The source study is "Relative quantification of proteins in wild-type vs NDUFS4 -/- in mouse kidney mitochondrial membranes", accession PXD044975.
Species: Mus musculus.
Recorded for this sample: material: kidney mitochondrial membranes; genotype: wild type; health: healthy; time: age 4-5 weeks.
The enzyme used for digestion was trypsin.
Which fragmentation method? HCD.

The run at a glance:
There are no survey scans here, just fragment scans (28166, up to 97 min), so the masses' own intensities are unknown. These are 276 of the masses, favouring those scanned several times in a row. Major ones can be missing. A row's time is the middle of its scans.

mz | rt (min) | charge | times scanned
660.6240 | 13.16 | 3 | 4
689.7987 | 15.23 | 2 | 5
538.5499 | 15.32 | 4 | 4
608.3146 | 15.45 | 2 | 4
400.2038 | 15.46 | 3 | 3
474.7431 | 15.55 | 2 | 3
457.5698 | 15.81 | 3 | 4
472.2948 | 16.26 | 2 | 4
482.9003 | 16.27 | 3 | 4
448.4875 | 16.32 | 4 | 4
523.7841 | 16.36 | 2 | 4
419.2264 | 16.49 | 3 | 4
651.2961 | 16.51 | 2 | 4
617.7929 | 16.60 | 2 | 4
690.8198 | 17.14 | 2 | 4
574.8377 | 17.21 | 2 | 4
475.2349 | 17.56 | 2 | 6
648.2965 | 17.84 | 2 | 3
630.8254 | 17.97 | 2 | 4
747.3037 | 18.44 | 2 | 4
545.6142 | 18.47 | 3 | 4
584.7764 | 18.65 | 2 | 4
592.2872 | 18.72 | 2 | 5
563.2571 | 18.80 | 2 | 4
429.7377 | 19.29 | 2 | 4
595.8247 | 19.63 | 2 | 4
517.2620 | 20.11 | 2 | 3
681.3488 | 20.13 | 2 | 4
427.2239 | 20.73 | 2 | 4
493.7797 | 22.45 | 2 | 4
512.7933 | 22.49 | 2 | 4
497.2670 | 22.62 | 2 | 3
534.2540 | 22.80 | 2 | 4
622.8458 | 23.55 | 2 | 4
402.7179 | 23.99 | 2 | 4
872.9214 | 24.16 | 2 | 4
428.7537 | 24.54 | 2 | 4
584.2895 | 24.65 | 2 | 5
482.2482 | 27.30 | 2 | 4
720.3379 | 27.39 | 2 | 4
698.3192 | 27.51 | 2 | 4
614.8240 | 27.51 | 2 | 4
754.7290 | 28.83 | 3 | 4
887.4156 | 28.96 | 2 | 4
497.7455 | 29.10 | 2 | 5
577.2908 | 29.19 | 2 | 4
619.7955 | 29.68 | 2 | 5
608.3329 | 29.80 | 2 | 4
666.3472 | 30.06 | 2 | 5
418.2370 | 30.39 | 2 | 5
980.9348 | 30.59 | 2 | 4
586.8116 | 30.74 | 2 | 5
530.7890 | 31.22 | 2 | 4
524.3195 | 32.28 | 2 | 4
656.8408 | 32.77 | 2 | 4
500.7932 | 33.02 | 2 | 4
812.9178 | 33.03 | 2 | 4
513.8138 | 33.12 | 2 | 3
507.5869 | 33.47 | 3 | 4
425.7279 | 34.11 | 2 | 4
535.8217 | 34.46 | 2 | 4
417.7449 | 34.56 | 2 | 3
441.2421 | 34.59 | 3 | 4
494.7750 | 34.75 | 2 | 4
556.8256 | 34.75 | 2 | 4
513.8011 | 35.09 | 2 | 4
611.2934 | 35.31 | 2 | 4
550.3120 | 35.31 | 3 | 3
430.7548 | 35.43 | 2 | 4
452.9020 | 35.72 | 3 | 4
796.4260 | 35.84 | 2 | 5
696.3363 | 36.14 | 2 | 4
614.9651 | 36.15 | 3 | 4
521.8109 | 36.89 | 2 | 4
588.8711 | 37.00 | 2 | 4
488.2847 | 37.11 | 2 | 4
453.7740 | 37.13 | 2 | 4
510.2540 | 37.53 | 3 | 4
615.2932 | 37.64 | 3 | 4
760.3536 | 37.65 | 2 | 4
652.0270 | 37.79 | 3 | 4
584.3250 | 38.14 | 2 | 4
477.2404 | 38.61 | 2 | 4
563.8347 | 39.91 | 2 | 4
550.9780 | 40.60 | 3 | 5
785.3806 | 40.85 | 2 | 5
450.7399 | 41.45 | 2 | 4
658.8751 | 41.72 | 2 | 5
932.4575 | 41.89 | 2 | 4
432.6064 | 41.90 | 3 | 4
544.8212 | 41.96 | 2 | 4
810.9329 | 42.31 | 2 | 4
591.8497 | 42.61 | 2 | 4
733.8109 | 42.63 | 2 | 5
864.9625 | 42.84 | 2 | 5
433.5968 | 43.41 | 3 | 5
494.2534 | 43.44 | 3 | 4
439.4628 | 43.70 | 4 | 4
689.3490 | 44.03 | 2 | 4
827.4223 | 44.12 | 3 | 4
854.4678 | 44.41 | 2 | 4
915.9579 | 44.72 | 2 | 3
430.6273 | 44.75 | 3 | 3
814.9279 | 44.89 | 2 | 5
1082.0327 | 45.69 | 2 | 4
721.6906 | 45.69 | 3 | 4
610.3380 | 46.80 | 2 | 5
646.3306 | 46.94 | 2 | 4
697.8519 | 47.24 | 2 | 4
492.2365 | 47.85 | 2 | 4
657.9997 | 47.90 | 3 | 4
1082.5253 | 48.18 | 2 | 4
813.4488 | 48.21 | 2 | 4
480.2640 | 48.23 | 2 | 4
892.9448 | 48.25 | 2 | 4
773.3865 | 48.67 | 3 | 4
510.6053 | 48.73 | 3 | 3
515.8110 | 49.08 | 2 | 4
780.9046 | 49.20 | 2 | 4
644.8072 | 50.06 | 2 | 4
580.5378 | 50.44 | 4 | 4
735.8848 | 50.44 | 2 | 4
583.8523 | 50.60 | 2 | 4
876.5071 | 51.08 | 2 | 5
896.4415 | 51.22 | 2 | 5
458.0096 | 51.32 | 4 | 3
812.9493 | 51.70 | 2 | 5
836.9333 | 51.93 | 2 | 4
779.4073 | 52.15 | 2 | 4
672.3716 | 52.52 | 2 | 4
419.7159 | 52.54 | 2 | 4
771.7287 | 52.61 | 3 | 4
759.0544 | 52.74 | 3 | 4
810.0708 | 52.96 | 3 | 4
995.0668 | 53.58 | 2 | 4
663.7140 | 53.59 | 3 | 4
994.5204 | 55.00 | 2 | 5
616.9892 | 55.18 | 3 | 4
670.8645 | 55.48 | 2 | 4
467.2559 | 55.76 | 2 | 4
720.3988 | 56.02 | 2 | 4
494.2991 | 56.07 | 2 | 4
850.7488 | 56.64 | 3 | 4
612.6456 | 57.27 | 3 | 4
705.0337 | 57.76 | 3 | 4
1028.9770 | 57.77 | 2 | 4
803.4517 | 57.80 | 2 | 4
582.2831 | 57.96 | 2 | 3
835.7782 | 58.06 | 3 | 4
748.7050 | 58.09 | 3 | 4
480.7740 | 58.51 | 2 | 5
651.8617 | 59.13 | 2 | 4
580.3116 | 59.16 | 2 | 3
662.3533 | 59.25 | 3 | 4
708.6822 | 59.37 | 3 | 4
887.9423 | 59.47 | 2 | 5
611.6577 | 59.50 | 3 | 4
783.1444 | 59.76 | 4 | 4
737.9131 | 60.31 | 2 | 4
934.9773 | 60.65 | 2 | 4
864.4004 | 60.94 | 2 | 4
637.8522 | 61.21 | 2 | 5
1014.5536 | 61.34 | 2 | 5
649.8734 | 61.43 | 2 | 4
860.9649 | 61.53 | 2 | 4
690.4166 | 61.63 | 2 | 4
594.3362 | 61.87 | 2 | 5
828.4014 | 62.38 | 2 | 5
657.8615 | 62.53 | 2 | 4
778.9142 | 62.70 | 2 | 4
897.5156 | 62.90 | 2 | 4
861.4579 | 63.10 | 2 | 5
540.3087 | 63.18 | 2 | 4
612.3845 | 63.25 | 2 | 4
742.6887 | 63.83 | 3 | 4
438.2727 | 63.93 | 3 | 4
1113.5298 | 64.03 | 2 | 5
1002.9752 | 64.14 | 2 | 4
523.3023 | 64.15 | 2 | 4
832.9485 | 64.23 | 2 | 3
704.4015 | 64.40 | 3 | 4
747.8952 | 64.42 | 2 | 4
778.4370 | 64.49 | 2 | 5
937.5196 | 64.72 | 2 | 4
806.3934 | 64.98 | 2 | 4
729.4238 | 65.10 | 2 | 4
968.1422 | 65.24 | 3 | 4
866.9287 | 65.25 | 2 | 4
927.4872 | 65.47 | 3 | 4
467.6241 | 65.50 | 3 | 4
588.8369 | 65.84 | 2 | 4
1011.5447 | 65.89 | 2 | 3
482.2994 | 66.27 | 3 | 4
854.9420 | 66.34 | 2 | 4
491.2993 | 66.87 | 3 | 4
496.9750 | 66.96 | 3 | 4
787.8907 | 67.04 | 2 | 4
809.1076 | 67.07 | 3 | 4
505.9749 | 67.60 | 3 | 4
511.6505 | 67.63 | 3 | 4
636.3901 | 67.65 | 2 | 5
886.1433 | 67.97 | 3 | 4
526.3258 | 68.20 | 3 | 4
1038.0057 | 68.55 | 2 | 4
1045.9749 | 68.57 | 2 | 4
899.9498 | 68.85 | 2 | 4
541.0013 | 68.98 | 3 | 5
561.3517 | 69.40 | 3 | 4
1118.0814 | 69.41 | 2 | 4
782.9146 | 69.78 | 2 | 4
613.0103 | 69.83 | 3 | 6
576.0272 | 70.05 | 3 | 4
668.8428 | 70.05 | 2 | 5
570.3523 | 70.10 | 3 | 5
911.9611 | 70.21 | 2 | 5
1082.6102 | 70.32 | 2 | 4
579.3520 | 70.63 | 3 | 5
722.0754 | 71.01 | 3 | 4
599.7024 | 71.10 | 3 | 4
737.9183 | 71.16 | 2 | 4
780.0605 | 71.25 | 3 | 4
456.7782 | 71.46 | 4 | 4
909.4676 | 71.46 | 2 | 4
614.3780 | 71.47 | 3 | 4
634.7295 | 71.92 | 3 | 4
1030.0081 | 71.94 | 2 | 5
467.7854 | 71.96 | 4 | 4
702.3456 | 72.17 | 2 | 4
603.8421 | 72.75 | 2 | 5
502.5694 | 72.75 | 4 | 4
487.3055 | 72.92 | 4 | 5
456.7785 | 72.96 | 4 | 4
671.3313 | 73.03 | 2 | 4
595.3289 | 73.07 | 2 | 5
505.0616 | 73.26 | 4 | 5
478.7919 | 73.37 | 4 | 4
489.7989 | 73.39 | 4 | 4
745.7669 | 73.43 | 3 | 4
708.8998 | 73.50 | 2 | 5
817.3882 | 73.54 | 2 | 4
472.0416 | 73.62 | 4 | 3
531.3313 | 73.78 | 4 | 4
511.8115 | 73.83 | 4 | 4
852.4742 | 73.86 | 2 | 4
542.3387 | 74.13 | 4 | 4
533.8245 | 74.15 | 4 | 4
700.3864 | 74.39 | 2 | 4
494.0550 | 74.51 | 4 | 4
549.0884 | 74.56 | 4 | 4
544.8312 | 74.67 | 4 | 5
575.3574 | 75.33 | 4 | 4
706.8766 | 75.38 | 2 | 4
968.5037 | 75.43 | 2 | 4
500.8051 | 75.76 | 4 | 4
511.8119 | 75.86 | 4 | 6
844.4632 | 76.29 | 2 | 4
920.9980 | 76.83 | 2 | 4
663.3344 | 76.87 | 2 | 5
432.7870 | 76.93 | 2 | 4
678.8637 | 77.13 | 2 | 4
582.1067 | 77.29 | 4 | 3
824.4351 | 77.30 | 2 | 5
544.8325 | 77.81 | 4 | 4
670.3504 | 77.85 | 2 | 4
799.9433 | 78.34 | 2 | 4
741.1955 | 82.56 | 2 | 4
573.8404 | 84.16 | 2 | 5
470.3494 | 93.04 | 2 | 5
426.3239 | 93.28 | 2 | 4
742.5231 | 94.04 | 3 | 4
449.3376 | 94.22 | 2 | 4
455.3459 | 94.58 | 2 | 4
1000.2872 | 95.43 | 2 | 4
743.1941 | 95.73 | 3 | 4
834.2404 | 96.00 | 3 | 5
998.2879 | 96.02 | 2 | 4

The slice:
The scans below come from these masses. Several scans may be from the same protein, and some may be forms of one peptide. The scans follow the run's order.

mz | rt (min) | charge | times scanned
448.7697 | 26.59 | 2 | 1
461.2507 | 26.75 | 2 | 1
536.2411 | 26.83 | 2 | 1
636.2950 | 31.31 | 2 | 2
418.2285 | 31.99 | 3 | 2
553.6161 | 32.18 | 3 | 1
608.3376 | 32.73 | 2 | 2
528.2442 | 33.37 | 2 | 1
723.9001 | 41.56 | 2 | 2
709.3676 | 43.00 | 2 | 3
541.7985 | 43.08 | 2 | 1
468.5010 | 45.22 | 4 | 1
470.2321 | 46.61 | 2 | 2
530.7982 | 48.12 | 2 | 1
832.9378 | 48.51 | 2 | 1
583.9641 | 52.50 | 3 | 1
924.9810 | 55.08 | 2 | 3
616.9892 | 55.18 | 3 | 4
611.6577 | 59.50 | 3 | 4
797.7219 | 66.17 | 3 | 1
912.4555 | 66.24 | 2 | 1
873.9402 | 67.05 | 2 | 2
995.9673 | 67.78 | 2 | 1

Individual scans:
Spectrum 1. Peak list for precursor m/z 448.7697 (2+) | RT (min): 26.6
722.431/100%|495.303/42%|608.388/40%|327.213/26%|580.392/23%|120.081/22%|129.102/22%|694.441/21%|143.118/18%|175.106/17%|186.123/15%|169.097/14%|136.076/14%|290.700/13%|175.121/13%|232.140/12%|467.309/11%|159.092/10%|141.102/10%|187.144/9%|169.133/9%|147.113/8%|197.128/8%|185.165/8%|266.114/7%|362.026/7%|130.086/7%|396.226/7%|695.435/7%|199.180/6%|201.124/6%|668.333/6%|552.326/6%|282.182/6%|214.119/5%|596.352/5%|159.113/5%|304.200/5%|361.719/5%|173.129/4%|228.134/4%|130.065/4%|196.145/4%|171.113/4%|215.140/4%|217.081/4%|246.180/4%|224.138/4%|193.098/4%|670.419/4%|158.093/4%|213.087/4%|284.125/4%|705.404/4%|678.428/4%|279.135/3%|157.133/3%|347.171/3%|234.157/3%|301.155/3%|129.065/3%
Matched peaks:
y2: 175.11
b2: 171.11
b3: 327.21
b5: 495.30
b6: 608.39
b7: 722.43
b7^2: 361.72
b7-NH3: 705.40
a2: 143.12
a5: 467.31
a6: 580.39
a7: 694.44
int(PAI): 282.18
int(PAIN): 396.23
ID: GIRPAINVG
Reliability: 95%

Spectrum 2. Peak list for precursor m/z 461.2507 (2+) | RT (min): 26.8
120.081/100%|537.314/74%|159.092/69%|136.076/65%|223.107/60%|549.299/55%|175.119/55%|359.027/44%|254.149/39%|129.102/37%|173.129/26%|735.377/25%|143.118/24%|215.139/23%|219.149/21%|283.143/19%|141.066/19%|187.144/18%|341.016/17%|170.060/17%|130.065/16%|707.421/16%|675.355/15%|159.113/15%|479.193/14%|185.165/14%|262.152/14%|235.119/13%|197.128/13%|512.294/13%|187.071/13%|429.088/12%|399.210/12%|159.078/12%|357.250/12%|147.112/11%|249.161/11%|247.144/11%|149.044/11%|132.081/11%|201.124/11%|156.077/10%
Matched peaks:
y1: 175.12
y2: 262.15
y3: 399.21
y4: 512.29
y5: 675.36
b2: 247.14
a2: 219.15
immonium F: 120.08
immonium Y: 136.08
ID: VFYLHSR
Reliability: 75%

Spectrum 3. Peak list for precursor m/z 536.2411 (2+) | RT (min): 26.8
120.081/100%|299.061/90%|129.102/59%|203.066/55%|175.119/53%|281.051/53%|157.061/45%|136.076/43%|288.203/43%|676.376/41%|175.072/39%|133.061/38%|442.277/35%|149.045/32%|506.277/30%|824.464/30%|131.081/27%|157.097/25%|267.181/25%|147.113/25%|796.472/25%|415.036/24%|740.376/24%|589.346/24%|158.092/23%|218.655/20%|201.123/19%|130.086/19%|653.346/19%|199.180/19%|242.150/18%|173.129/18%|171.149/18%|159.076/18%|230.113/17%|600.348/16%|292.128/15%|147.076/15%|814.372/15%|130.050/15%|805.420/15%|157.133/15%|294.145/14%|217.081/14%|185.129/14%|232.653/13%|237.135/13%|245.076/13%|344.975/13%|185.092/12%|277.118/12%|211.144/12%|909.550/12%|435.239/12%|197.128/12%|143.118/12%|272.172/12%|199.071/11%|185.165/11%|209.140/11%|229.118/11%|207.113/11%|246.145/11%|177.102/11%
Matched peaks:
y1: 175.12
y2: 288.20
y3: 435.24
y4: 506.28
y5: 653.35
y6: 740.38
b2: 203.07
y1-NH3: 158.09
y4-CH4SO: 442.28
y5-CH4SO: 589.35
y6-CH4SO: 676.38
y7-CH4SO: 805.42
a2: 175.07
immonium F: 120.08
ID: SDESFAM[Oxidation]IR
Reliability: 99%

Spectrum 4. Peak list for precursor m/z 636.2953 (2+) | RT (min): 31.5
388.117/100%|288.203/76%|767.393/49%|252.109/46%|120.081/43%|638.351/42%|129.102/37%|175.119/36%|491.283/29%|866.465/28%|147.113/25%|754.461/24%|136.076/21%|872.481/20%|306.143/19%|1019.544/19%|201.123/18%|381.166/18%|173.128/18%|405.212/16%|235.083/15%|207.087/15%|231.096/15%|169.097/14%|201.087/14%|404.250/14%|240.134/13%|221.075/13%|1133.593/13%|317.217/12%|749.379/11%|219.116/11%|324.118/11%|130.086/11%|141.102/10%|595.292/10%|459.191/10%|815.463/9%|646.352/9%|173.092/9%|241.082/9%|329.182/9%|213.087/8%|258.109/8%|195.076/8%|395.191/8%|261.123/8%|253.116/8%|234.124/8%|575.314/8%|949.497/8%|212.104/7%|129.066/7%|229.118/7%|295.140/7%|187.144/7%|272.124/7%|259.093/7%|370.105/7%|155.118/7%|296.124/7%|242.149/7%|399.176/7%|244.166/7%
Matched peaks:
y1: 147.11
y3: 317.22
y4: 404.25
y5: 491.28
y6: 638.35
y7: 767.39
y8: 866.47
b2: 259.09
y1-H2O: 129.10
y1-NH3: 130.09
y7-H2O: 749.38
y9-CH4SO: 949.50
b2-H2O: 241.08
b3-H2O: 388.12
a2: 231.10
immonium F: 120.08
ID: EEM[Oxidation]VEFSSGLK
Reliability: 99%

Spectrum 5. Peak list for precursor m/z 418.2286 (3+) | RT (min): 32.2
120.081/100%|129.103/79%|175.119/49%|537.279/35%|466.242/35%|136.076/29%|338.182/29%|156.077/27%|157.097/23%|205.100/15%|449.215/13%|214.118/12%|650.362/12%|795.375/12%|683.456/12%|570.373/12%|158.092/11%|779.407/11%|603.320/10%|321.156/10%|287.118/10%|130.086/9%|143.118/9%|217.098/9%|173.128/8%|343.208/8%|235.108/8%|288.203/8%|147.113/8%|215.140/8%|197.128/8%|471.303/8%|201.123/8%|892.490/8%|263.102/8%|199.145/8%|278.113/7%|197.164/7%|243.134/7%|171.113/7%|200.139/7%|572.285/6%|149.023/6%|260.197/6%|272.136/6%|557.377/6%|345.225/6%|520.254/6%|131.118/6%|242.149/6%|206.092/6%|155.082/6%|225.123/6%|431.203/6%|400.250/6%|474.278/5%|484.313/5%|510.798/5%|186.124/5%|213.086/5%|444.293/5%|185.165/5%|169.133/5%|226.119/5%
Matched peaks:
y1: 175.12
y2: 338.18
y3: 466.24
y4: 537.28
y5: 650.36
y6: 779.41
y7: 892.49
y8^2: 510.80
b4: 474.28
b5: 603.32
y1-NH3: 158.09
y2-NH3: 321.16
y3-NH3: 449.22
y4-NH3: 520.25
a2: 205.10
int(KLEL): 484.31
immonium Y: 136.08
ID: TMKLELAQYR
Reliability: 99%

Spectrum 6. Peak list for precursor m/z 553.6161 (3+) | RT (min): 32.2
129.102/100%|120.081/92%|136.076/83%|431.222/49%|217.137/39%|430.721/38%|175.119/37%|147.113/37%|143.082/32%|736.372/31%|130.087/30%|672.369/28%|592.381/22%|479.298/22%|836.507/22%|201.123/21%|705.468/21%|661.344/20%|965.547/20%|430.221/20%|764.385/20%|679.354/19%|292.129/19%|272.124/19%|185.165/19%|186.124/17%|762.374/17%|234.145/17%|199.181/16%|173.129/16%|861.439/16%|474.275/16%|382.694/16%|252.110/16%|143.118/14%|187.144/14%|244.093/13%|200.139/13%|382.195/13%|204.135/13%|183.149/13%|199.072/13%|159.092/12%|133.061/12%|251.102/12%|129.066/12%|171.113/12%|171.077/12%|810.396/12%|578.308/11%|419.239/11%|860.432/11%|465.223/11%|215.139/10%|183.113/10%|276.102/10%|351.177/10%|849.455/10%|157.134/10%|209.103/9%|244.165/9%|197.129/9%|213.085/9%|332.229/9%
Matched peaks:
y1: 147.11
y2: 234.15
y7: 736.37
y8: 849.46
b3: 252.11
b4: 351.18
b5: 465.22
b6: 578.31
b7: 679.35
b8: 810.40
y1-H2O: 129.10
y1-NH3: 130.09
y7-CH4SO: 672.37
y14-NH3^2: 764.39
b7-H2O: 661.34
ID: GGHVNLTMLGAM[Oxidation]QVSK
Reliability: 95%

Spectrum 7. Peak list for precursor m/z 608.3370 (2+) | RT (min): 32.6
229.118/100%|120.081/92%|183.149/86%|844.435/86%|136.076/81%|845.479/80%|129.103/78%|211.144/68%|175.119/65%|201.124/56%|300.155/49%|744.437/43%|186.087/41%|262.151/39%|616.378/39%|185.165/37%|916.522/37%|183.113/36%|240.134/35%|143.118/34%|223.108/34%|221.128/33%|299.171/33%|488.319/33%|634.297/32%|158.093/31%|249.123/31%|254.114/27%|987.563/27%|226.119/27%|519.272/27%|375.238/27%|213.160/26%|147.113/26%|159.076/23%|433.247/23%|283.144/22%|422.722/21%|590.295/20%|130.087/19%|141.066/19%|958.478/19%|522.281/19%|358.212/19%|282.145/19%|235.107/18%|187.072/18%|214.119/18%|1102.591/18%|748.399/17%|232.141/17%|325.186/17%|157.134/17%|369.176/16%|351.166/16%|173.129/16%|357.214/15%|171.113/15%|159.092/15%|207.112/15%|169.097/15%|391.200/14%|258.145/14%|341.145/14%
Matched peaks:
y1: 175.12
y2: 262.15
y3: 375.24
y4: 488.32
y5: 616.38
y6: 744.44
y7: 845.48
y8: 916.52
y9: 987.56
y10: 1102.59
b2: 229.12
b3: 300.16
y1-NH3: 158.09
y3-NH3: 358.21
b3-H2O: 282.15
a2: 201.12
ID: LDAATQQLLSR
Reliability: 99%

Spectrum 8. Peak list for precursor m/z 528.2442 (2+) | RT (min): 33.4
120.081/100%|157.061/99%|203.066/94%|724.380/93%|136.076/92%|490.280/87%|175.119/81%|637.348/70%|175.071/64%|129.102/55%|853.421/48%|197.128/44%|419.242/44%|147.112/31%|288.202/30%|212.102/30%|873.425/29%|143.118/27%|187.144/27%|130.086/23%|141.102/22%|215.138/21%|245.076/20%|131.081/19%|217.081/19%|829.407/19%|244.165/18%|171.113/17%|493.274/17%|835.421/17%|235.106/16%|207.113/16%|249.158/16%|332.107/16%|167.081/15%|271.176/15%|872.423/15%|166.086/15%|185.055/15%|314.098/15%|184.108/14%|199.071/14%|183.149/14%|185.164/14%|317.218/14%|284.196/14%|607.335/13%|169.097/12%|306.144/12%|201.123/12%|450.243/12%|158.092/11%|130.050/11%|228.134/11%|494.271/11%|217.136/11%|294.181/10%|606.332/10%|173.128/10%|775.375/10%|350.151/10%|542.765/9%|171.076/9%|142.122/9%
Against scan 3, this peptide measures about 15.99 Da lighter. Recurring here: scan 3's b2, y1 and y2. Moved by the same mass: that scan's y3 to 419.24, y4 to 490.28, y5 to 637.35, y6 to 724.38.
Matched peaks:
y1: 175.12
y2: 288.20
y3: 419.24
y4: 490.28
y5: 637.35
y6: 724.38
y7: 853.42
b2: 203.07
b3: 332.11
y1-NH3: 158.09
y2-NH3: 271.18
b2-H2O: 185.06
b3-H2O: 314.10
a2: 175.07
int(ES-H2O): 199.07
int(SF-CO): 207.11
int(ES): 217.08
int(SF): 235.11
int(DE): 245.08
int(SFA): 306.14
int(FAM): 350.15
immonium F: 120.08
ID: SDESFAMIR
Reliability: 99%

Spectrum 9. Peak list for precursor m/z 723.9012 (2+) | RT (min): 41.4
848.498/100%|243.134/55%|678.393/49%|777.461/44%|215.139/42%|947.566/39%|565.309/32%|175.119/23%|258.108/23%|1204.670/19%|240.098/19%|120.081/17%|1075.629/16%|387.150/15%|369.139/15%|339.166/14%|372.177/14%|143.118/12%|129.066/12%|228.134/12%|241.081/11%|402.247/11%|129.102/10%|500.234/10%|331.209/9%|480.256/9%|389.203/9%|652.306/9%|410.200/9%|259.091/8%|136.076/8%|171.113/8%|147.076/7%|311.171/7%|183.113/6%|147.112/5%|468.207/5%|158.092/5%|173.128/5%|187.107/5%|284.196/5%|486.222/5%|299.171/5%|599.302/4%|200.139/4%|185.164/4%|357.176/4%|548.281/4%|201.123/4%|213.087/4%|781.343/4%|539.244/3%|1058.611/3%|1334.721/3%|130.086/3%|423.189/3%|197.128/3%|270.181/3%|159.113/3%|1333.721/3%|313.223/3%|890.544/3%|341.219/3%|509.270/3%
Matched peaks:
y1: 175.12
y3: 331.21
y4: 402.25
y5: 565.31
y6: 678.39
y7: 777.46
y8: 848.50
y9: 947.57
y10: 1075.63
y11: 1204.67
y12: 1333.72
b2: 243.13
b3: 372.18
b4: 500.23
b5: 599.30
y1-NH3: 158.09
y5-NH3: 548.28
a2: 215.14
int(AG): 129.07
int(VA-CO): 143.12
int(VA): 171.11
int(QV-CO): 200.14
int(QV): 228.13
int(EQ-H2O): 240.10
int(EE-H2O): 241.08
int(EQ): 258.11
int(EE): 259.09
int(VAV): 270.18
int(AVI): 284.20
int(QVA): 299.17
int(EQV-H2O): 339.17
int(EQV): 357.18
int(EEQ-H2O): 369.14
int(EEQ): 387.15
int(EEQV): 486.22
immonium Y: 136.08
y12 13C: 1334.72
ID: IEEQVAVIYAGVR
Reliability: 99%

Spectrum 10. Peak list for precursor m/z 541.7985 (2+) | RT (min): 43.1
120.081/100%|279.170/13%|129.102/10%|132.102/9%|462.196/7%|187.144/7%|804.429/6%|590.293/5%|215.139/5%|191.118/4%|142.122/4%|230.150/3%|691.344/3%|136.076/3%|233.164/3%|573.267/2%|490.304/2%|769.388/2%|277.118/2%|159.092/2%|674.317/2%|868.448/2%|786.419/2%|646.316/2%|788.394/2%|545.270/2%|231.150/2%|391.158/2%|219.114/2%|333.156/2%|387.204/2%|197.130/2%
Matched peaks:
y1: 132.10
y2: 279.17
y7: 868.45
b2: 215.14
b4: 490.30
b7: 804.43
b2-H2O: 197.13
b7-H2O: 786.42
a2: 187.14
int(AF-CO): 191.12
int(AF): 219.11
int(TK): 230.15
int(FE): 277.12
int(NAF): 333.16
int(FEN): 391.16
int(FENA): 462.20
immonium F: 120.08
ID: ITKFENAFL
Reliability: 95%

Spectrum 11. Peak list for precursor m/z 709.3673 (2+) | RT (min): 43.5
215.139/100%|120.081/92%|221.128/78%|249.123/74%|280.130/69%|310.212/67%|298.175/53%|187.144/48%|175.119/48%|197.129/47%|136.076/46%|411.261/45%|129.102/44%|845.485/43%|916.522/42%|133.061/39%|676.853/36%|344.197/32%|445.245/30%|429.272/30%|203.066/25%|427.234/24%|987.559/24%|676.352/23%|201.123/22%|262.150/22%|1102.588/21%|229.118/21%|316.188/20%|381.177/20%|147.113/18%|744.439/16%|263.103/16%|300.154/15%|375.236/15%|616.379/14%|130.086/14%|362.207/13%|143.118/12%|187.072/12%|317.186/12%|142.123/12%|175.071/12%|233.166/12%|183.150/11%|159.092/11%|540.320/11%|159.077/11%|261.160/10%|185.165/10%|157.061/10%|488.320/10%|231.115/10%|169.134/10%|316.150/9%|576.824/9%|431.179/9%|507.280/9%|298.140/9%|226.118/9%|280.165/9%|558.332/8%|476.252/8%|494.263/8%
Against scan 7, the neutral mass is about 202.06 Da heavier. Shared peaks include scan 7's y3, y4, y5, y6, y7, y8, y9 and y10. Moved by the same mass: that scan's b2 to 431.18 (b4 here).
Matched peaks:
y1: 175.12
y2: 262.15
y3: 375.24
y4: 488.32
y5: 616.38
y6: 744.44
y7: 845.49
y8: 916.52
y9: 987.56
y10: 1102.59
b2: 203.07
b3: 316.15
b4: 431.18
b3-H2O: 298.14
a2: 175.07
ID: SDLDAATQQLLSR
Reliability: 99%

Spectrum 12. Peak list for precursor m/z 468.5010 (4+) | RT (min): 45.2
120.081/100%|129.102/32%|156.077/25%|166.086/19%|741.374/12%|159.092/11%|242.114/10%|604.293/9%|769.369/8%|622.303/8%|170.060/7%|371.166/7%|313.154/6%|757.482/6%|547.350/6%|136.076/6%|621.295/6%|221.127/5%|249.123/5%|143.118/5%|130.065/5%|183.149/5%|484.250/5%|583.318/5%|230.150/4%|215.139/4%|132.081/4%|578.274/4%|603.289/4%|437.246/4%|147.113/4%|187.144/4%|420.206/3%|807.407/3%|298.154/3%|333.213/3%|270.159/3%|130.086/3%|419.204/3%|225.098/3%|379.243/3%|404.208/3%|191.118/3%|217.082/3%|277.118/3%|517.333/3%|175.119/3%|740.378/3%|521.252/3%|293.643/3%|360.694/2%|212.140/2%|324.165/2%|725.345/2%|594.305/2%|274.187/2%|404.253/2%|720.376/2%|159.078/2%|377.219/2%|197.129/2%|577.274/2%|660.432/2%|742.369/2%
Matched peaks:
y1: 156.08
y3: 371.17
y4: 484.25
y5: 583.32
y6: 720.38
y6^2: 360.69
y7: 807.41
y7^2: 404.21
b2: 215.14
b2-H2O: 197.13
a2: 187.14
int(SHV): 324.17
int(TKF): 377.22
immonium F: 120.08
ID: ITKFENAFLSHVISQH
Reliability: 90%

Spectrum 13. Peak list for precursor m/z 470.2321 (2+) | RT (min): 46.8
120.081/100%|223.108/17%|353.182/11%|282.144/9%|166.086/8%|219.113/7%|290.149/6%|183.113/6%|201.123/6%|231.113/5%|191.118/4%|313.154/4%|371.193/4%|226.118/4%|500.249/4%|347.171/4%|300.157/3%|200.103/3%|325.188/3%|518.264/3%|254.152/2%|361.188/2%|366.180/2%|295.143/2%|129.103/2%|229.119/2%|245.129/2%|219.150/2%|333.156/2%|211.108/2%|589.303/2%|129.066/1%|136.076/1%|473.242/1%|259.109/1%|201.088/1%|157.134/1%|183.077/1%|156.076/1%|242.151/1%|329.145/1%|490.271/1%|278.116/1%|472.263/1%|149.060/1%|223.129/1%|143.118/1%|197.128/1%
Matched peaks:
y2: 223.11
b2: 229.12
b3: 300.16
b4: 371.19
b5: 518.26
b6: 589.30
y3-H2O: 333.16
b2-H2O: 211.11
b3-H2O: 282.14
b4-H2O: 353.18
b5-H2O: 500.25
a2: 201.12
a5: 490.27
int(AF-CO): 191.12
int(AQ): 200.10
int(AF): 219.11
int(VAA): 242.15
int(AAF): 290.15
int(FAQ): 347.17
int(AAFA): 361.19
immonium F: 120.08
ID: EVAAFAQFG
Reliability: 99%

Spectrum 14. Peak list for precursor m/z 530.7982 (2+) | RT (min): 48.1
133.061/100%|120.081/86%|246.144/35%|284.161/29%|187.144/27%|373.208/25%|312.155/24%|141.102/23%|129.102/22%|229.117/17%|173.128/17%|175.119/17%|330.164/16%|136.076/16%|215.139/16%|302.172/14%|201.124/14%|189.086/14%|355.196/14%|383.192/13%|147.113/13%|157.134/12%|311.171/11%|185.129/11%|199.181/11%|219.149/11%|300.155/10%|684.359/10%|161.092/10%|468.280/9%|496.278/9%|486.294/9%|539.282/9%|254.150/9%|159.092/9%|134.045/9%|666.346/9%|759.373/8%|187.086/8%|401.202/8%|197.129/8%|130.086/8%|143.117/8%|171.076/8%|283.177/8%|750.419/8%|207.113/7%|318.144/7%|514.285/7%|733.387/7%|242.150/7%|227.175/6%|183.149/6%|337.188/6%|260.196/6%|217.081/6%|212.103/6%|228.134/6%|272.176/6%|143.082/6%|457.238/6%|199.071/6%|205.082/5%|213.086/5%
Matched peaks:
y1: 133.06
y2: 246.14
b2: 189.09
b3: 302.17
b4: 373.21
b5: 486.29
y2-H2O: 228.13
y2-NH3: 229.12
b2-H2O: 171.08
b3-H2O: 284.16
b4-H2O: 355.20
b5-H2O: 468.28
b7-H2O: 684.36
a2: 161.09
int(AID): 300.16
int(IDT-H2O): 312.16
int(IDT): 330.16
int(AIDT): 401.20
ID: TSIAIDTIIN
Reliability: 99%

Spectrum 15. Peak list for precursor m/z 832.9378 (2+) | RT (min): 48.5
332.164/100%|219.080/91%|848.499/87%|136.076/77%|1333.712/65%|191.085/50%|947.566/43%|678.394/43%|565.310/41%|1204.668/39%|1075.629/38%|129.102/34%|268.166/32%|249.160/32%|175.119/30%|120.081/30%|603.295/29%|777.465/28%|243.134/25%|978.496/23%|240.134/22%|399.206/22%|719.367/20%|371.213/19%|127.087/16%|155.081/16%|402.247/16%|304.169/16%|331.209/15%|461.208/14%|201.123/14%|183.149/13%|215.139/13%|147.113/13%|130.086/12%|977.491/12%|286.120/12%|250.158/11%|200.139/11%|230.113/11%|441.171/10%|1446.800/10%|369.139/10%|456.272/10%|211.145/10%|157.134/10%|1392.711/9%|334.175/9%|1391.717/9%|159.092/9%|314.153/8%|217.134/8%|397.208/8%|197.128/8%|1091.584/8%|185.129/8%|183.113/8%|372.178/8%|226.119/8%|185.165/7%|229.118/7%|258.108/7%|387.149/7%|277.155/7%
Against scan 9, this peptide measures about 218.07 Da heavier. Shared peaks include scan 9's y5, y6, y7, y8, y9, y10, y11 and y12. Shifted by that mass: scan 9's b2 to 461.21 (b4 here).
Matched peaks:
y1: 175.12
y3: 331.21
y4: 402.25
y5: 565.31
y6: 678.39
y7: 777.47
y8: 848.50
y9: 947.57
y10: 1075.63
y11: 1204.67
y12: 1333.71
y13: 1446.80
b2: 219.08
b3: 332.16
b4: 461.21
b2-CH4SO: 155.08
b3-CH4SO: 268.17
b3-H2O: 314.15
b4-CH4SO: 397.21
a2: 191.09
a3: 304.17
int(AI-CO): 157.13
int(AI): 185.13
int(IE-CO): 215.14
int(EQ-CO): 230.11
int(IE): 243.13
int(IY-CO): 249.16
int(EQ): 258.11
int(IY): 277.16
int(EEQ-H2O): 369.14
int(IEE): 372.18
int(EEQ): 387.15
immonium Y: 136.08
ID: M[Oxidation]AIEEQVAVIYAGVR
Reliability: 99%

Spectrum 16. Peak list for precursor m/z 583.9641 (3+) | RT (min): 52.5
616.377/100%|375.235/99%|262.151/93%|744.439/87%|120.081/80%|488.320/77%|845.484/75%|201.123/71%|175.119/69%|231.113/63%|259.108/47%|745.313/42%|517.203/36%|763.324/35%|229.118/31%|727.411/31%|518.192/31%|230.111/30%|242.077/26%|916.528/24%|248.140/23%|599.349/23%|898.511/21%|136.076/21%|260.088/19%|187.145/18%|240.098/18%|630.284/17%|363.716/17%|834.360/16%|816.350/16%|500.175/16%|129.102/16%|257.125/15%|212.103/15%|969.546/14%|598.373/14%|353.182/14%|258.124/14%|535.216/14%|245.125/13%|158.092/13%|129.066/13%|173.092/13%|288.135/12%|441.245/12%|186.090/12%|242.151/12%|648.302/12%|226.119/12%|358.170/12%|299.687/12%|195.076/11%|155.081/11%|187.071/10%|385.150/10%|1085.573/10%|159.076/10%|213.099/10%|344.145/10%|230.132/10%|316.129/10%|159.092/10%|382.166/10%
Against scan 11, the neutral mass is about 332.15 Da heavier. The peaks in common include that scan's y1, y2, y3, y4, y5, y6, y7 and y8. Moved by the same mass: that scan's b2 to 535.22 (b5 here), b3 to 648.30 (b6 here), b4 to 763.32 (b7 here).
Matched peaks:
y1: 175.12
y2: 262.15
y3: 375.24
y4: 488.32
y5: 616.38
y6: 744.44
y7: 845.48
y8: 916.53
b5: 535.22
b6: 648.30
b7: 763.32
b8: 834.36
y1-NH3: 158.09
y2-NH3: 245.13
y5-H2O: 598.37
y5-NH3: 599.35
y5-H2O^2: 299.69
y6-NH3: 727.41
y6-H2O^2: 363.72
y8-H2O: 898.51
y9-H2O: 969.55
b2-H2O: 258.12
b2-NH3: 259.11
b3-NH3: 316.13
b5-H2O: 517.20
b5-NH3: 518.19
b6-H2O: 630.28
b7-H2O: 745.31
b8-H2O: 816.35
a2: 248.14
int(AT-H2O): 155.08
int(DA-CO): 159.08
int(AT): 173.09
int(DA): 187.07
int(LS): 201.12
int(DL): 229.12
int(GSD-H2O): 242.08
int(QL): 242.15
int(QQ): 257.13
int(GSD): 260.09
int(DLD): 344.15
int(TQQ): 358.17
immonium F: 120.08
ID: QFGSDLDAATQQLLSR
Reliability: 99%

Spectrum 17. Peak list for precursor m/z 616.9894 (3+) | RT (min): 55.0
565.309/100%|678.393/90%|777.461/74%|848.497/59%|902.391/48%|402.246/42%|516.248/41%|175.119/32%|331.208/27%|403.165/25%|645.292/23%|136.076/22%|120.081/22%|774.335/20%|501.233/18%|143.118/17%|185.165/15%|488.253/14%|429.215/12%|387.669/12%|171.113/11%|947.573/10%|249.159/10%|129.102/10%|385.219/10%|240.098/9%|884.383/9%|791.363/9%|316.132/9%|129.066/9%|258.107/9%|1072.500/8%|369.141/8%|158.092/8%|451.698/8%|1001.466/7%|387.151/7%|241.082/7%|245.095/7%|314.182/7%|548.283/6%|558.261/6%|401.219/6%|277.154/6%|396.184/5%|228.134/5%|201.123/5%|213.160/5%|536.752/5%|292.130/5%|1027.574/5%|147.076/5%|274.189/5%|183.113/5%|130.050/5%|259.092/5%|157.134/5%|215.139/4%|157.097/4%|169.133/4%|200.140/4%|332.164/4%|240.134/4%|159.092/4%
Relative to scan 15, the neutral mass is about 184.09 Da heavier. Shared peaks include that scan's y1, y3, y4, y5, y6, y7, y8 and y9. Moved by the same mass: scan 15's b2 to 403.17 (b4 here), b3 to 516.25 (b5 here), b4 to 645.29 (b6 here).
Matched peaks:
y1: 175.12
y2: 274.19
y3: 331.21
y4: 402.25
y5: 565.31
y6: 678.39
y7: 777.46
y8: 848.50
y9: 947.57
b4: 403.17
b5: 516.25
b6: 645.29
b7: 774.34
b8: 902.39
b9: 1001.47
b10: 1072.50
y1-NH3: 158.09
y3-NH3: 314.18
y4-NH3: 385.22
y5-NH3: 548.28
b8-H2O: 884.38
a2: 157.10
a5: 488.25
int(AG): 129.07
int(VA-CO): 143.12
int(VA): 171.11
int(VI-CO): 185.17
int(QV-CO): 200.14
int(VI): 213.16
int(QV): 228.13
int(EQ-H2O): 240.10
int(EE-H2O): 241.08
int(PM[Oxidation]): 245.10
int(IY-CO): 249.16
int(EQ): 258.11
int(EE): 259.09
int(IY): 277.15
int(YAG): 292.13
int(PM[Oxidation]A): 316.13
int(M[Oxidation]AI): 332.16
int(EEQ-H2O): 369.14
int(EEQ): 387.15
int(PM[Oxidation]AI): 429.22
int(PM[Oxidation]AIE): 558.26
immonium Y: 136.08
ID: SPM[Oxidation]AIEEQVAVIYAGVR
Reliability: 95%

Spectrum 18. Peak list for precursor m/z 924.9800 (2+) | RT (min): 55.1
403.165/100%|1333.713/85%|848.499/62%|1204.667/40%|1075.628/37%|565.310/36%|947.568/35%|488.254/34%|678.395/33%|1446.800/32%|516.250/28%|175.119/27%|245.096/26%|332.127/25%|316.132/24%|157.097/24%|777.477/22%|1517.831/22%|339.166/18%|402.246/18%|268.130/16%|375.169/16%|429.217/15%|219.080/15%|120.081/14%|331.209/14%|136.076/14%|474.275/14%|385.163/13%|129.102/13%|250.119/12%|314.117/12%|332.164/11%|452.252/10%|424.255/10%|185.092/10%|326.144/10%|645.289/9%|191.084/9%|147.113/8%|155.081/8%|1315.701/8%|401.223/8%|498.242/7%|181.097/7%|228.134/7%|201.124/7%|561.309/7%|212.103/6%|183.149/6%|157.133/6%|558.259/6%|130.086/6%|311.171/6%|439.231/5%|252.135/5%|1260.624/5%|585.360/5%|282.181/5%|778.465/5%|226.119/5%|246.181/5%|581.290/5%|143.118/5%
The same neutral mass as scan 17, in a different charge state and at about the same time. The peaks in common include that scan's b6, y1, y3, y4, y5, y6, y8 and y9.
Matched peaks:
y1: 175.12
y3: 331.21
y4: 402.25
y5: 565.31
y6: 678.40
y8: 848.50
y9: 947.57
y10: 1075.63
y11: 1204.67
y12: 1333.71
y13: 1446.80
y14: 1517.83
b2: 185.09
b3: 332.13
b4: 403.17
b5: 516.25
b6: 645.29
y12-H2O: 1315.70
b3-CH4SO: 268.13
b3-H2O: 314.12
b4-CH4SO: 339.17
b5-CH4SO: 452.25
b5-H2O: 498.24
b6-CH4SO: 581.29
a2: 157.10
a4: 375.17
a5: 488.25
int(M[Oxidation]A-CO): 191.08
int(M[Oxidation]A): 219.08
int(QV): 228.13
int(PM[Oxidation]): 245.10
int(PM[Oxidation]A): 316.13
int(M[Oxidation]AI): 332.16
int(PM[Oxidation]AI): 429.22
int(PM[Oxidation]AIE): 558.26
immonium Y: 136.08
ID: SPM[Oxidation]AIEEQVAVIYAGVR
Reliability: 99%

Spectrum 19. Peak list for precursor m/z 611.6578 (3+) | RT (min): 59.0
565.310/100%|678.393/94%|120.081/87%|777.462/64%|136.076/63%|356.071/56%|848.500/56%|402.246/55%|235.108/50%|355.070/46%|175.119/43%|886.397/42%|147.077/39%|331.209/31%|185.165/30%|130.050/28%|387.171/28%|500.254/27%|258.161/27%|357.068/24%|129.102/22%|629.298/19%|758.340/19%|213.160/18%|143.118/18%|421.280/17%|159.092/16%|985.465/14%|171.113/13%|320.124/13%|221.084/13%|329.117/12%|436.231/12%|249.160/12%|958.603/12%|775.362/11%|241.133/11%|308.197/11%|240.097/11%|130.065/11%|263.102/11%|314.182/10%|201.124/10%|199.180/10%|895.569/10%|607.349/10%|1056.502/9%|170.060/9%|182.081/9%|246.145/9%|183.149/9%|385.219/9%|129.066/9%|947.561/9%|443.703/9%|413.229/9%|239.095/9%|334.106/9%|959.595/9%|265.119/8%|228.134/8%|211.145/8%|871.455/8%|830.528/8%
Relative to scan 18, this peptide measures about 15.99 Da lighter. Shared peaks include that scan's y1, y3, y4, y5, y6, y8 and y9. Shifted by that mass: scan 18's b4 to 387.17, b5 to 500.25, b6 to 629.30.
Matched peaks:
y1: 175.12
y3: 331.21
y4: 402.25
y5: 565.31
y6: 678.39
y7: 777.46
y8: 848.50
y9: 947.56
b4: 387.17
b5: 500.25
b6: 629.30
b7: 758.34
b8: 886.40
b9: 985.47
b10: 1056.50
y3-NH3: 314.18
y4-NH3: 385.22
int(AG): 129.07
int(VA-CO): 143.12
int(VA): 171.11
int(VI-CO): 185.17
int(VI): 213.16
int(QV): 228.13
int(YA): 235.11
immonium Y: 136.08
ID: SPMAIEEQVAVIYAGVR
Reliability: 99%

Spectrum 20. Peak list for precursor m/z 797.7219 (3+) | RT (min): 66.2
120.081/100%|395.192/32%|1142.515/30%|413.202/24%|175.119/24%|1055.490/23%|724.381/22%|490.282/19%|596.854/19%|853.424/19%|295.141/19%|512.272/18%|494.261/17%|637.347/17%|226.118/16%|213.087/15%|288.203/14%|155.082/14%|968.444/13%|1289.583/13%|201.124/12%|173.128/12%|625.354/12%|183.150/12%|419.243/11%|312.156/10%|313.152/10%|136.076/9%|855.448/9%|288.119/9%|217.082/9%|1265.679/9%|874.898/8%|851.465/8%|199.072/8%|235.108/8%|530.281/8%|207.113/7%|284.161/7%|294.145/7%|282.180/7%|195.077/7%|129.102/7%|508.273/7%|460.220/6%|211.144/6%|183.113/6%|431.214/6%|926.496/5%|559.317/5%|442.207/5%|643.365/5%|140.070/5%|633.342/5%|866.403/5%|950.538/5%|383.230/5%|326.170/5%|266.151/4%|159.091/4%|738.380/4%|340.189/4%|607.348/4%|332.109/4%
Relative to scan 8, this peptide measures about 1335.67 Da heavier. Recurring here: that scan's y1, y2, y3, y4, y5, y6 and y7.
Matched peaks:
y1: 175.12
y2: 288.20
y3: 419.24
y4: 490.28
y5: 637.35
y6: 724.38
y7: 853.42
y8: 968.44
y9: 1055.49
y10: 1142.52
y11: 1289.58
y16^2: 874.90
b4: 431.21
b5: 530.28
b6: 643.37
b2-H2O: 213.09
b3-H2O: 312.16
b4-H2O: 413.20
b5-H2O: 512.27
b6-H2O: 625.35
int(PG): 155.08
int(TV-CO): 173.13
int(TV-H2O): 183.11
int(LP-CO): 183.15
int(ES-H2O): 199.07
int(TV): 201.12
int(SF-CO): 207.11
int(LP): 211.14
int(ES): 217.08
int(PGA): 226.12
int(SF): 235.11
int(PGAS): 313.15
int(SDE): 332.11
int(PGASF): 460.22
immonium F: 120.08
ID: ETVTVLPGASFFSSDESFAMIR
Reliability: 99%

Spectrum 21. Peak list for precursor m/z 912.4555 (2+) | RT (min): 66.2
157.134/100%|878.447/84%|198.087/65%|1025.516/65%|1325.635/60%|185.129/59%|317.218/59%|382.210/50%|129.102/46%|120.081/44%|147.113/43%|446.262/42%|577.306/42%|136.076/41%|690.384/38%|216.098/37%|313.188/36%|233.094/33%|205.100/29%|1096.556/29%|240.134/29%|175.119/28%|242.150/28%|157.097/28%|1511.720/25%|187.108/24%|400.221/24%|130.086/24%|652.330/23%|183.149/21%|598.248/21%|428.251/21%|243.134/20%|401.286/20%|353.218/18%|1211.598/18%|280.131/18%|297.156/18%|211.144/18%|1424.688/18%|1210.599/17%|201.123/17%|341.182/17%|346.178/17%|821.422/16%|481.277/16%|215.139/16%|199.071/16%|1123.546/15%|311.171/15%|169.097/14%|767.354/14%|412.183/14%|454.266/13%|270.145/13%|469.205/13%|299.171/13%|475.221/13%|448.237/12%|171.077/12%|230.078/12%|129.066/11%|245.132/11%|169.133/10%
Matched peaks:
y1: 147.11
y3: 317.22
y4: 446.26
y5: 577.31
y6: 690.38
y7: 821.42
y8: 878.45
y9: 1025.52
y10: 1096.56
y11: 1210.60
y12: 1325.64
y13: 1424.69
y14: 1511.72
b2: 185.13
b3: 313.19
b4: 400.22
y1-H2O: 129.10
y1-NH3: 130.09
y4-H2O: 428.25
b4-H2O: 382.21
b5-H2O: 481.28
a2: 157.13
int(SV-H2O): 169.10
int(SV): 187.11
int(QS-H2O): 198.09
int(QS): 216.10
int(DN): 230.08
int(LQ): 242.15
int(ML): 245.13
immonium F: 120.08
y11 13C: 1211.60
ID: ALQSVDNAFGMLMEGLK
Reliability: 99%

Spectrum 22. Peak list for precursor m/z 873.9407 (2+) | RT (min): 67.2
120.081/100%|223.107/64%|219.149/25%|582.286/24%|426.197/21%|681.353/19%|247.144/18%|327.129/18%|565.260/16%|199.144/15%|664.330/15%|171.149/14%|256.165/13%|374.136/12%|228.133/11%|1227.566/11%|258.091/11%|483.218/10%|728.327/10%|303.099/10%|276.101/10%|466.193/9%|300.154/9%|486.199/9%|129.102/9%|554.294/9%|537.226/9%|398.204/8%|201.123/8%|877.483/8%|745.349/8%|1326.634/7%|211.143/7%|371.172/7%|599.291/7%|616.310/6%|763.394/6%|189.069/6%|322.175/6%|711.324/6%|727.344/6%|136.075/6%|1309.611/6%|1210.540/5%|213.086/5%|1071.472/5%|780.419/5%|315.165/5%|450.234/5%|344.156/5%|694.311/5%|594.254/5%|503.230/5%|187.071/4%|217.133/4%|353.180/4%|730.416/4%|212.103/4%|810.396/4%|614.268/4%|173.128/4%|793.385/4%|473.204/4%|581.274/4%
Matched peaks:
y2: 223.11
y3: 322.18
b2: 189.07
b3: 276.10
b5: 503.23
b6: 616.31
b7: 745.35
b10: 1071.47
b12: 1227.57
b13: 1326.63
b3-H2O: 258.09
b4-H2O: 371.17
b5-NH3: 486.20
b6-NH3: 599.29
b7-H2O: 727.34
b7-NH3: 728.33
b12-NH3: 1210.54
b13-NH3: 1309.61
int(VV-CO): 171.15
int(SL-CO): 173.13
int(VV): 199.14
int(SL): 201.12
int(PD): 213.09
int(VF-CO): 219.15
int(LN): 228.13
int(VF): 247.14
int(VGV): 256.17
int(SLN): 315.17
int(PDN): 327.13
int(PDNV): 426.20
int(PDNVG): 483.22
int(PDNVGV): 582.29
immonium F: 120.08
ID: GMSLNLEPDNVGVVVFG
Reliability: 99%

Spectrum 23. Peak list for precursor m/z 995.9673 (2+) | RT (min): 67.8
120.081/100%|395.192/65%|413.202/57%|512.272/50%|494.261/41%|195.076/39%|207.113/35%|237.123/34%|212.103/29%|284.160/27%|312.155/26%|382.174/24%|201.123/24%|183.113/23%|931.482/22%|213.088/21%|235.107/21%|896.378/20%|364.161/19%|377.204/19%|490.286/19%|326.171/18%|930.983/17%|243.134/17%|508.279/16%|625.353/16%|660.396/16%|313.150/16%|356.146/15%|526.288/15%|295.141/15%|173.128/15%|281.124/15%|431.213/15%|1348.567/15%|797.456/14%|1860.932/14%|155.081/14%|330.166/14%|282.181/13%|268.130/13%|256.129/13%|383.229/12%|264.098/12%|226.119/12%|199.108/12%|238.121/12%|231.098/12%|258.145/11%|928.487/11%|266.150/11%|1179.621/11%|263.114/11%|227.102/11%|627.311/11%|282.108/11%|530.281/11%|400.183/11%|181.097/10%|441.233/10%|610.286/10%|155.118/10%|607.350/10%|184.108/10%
Relative to scan 20, this peptide measures about 400.22 Da lighter. The peaks in common include scan 20's b4 and b5. Moved by the same mass: scan 20's y5 to 237.12 (y2 here).
Matched peaks:
y2: 237.12
y13: 1348.57
b2: 231.10
b3: 330.17
b4: 431.21
b5: 530.28
b2-H2O: 213.09
b3-H2O: 312.16
b4-H2O: 413.20
b5-H2O: 512.27
b6-H2O: 625.35
int(PGA): 226.12
int(PGAS): 313.15
int(SFF): 382.17
immonium F: 120.08
ID: ETVTVLPGASFFSSDESFA
Reliability: 90%

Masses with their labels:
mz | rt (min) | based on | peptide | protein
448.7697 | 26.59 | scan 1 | GIRPAINVG | Atp5f1a
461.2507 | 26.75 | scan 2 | VFYLHSR (uncertain) | Atp5f1a, if the peptide is right
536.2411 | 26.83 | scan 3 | SDESFAM[Oxidation]IR | Oxct1
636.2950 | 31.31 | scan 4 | EEM[Oxidation]VEFSSGLK | Atp5f1a
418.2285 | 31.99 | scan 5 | TMKLELAQYR | Atp5f1a
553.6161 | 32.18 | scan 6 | GGHVNLTMLGAM[Oxidation]QVSK | Oxct1
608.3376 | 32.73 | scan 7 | LDAATQQLLSR | Atp5f1a
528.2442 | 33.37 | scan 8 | SDESFAMIR | Oxct1
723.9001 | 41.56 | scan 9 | IEEQVAVIYAGVR | Atp5f1a
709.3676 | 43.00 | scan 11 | SDLDAATQQLLSR | Atp5f1a
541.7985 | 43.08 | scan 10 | ITKFENAFL | Atp5f1a
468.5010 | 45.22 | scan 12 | ITKFENAFLSHVISQH | Atp5f1a
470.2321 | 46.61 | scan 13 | EVAAFAQFG | Atp5f1a
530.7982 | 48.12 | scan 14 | TSIAIDTIIN | Atp5f1a
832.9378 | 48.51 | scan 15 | M[Oxidation]AIEEQVAVIYAGVR | Atp5f1a
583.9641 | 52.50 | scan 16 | QFGSDLDAATQQLLSR | Atp5f1a
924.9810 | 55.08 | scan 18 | SPM[Oxidation]AIEEQVAVIYAGVR | Atp5f1a
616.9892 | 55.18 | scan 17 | SPM[Oxidation]AIEEQVAVIYAGVR | Atp5f1a
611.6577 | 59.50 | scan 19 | SPMAIEEQVAVIYAGVR | Atp5f1a
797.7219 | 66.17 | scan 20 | ETVTVLPGASFFSSDESFAMIR | Oxct1
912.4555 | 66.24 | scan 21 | ALQSVDNAFGMLMEGLK | Enpp3
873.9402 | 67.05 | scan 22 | GMSLNLEPDNVGVVVFG | Atp5f1a
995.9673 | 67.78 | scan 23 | ETVTVLPGASFFSSDESFA | Oxct1

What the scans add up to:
- Scans 1, 4, 5, 7, 9, 10, 11, 12, 13, 14, 15, 16, 17, 18, 19 and 22: 14 peptides of ATP synthase F(1) complex subunit alpha, mitochondrial (Atp5f1a, Q03265). These scans cover residues 93-120, 219-228, 403-411, 432-463, 477-493 and 504-519 of its 553 residues. Scan 2 may belong here too.
- Scans 3, 6, 8, 20 and 23: 4 peptides of Succinyl-CoA:3-ketoacid coenzyme A transferase 1, mitochondrial (Oxct1, Q9D0K2). These scans cover residues 369-406 of its 520 residues.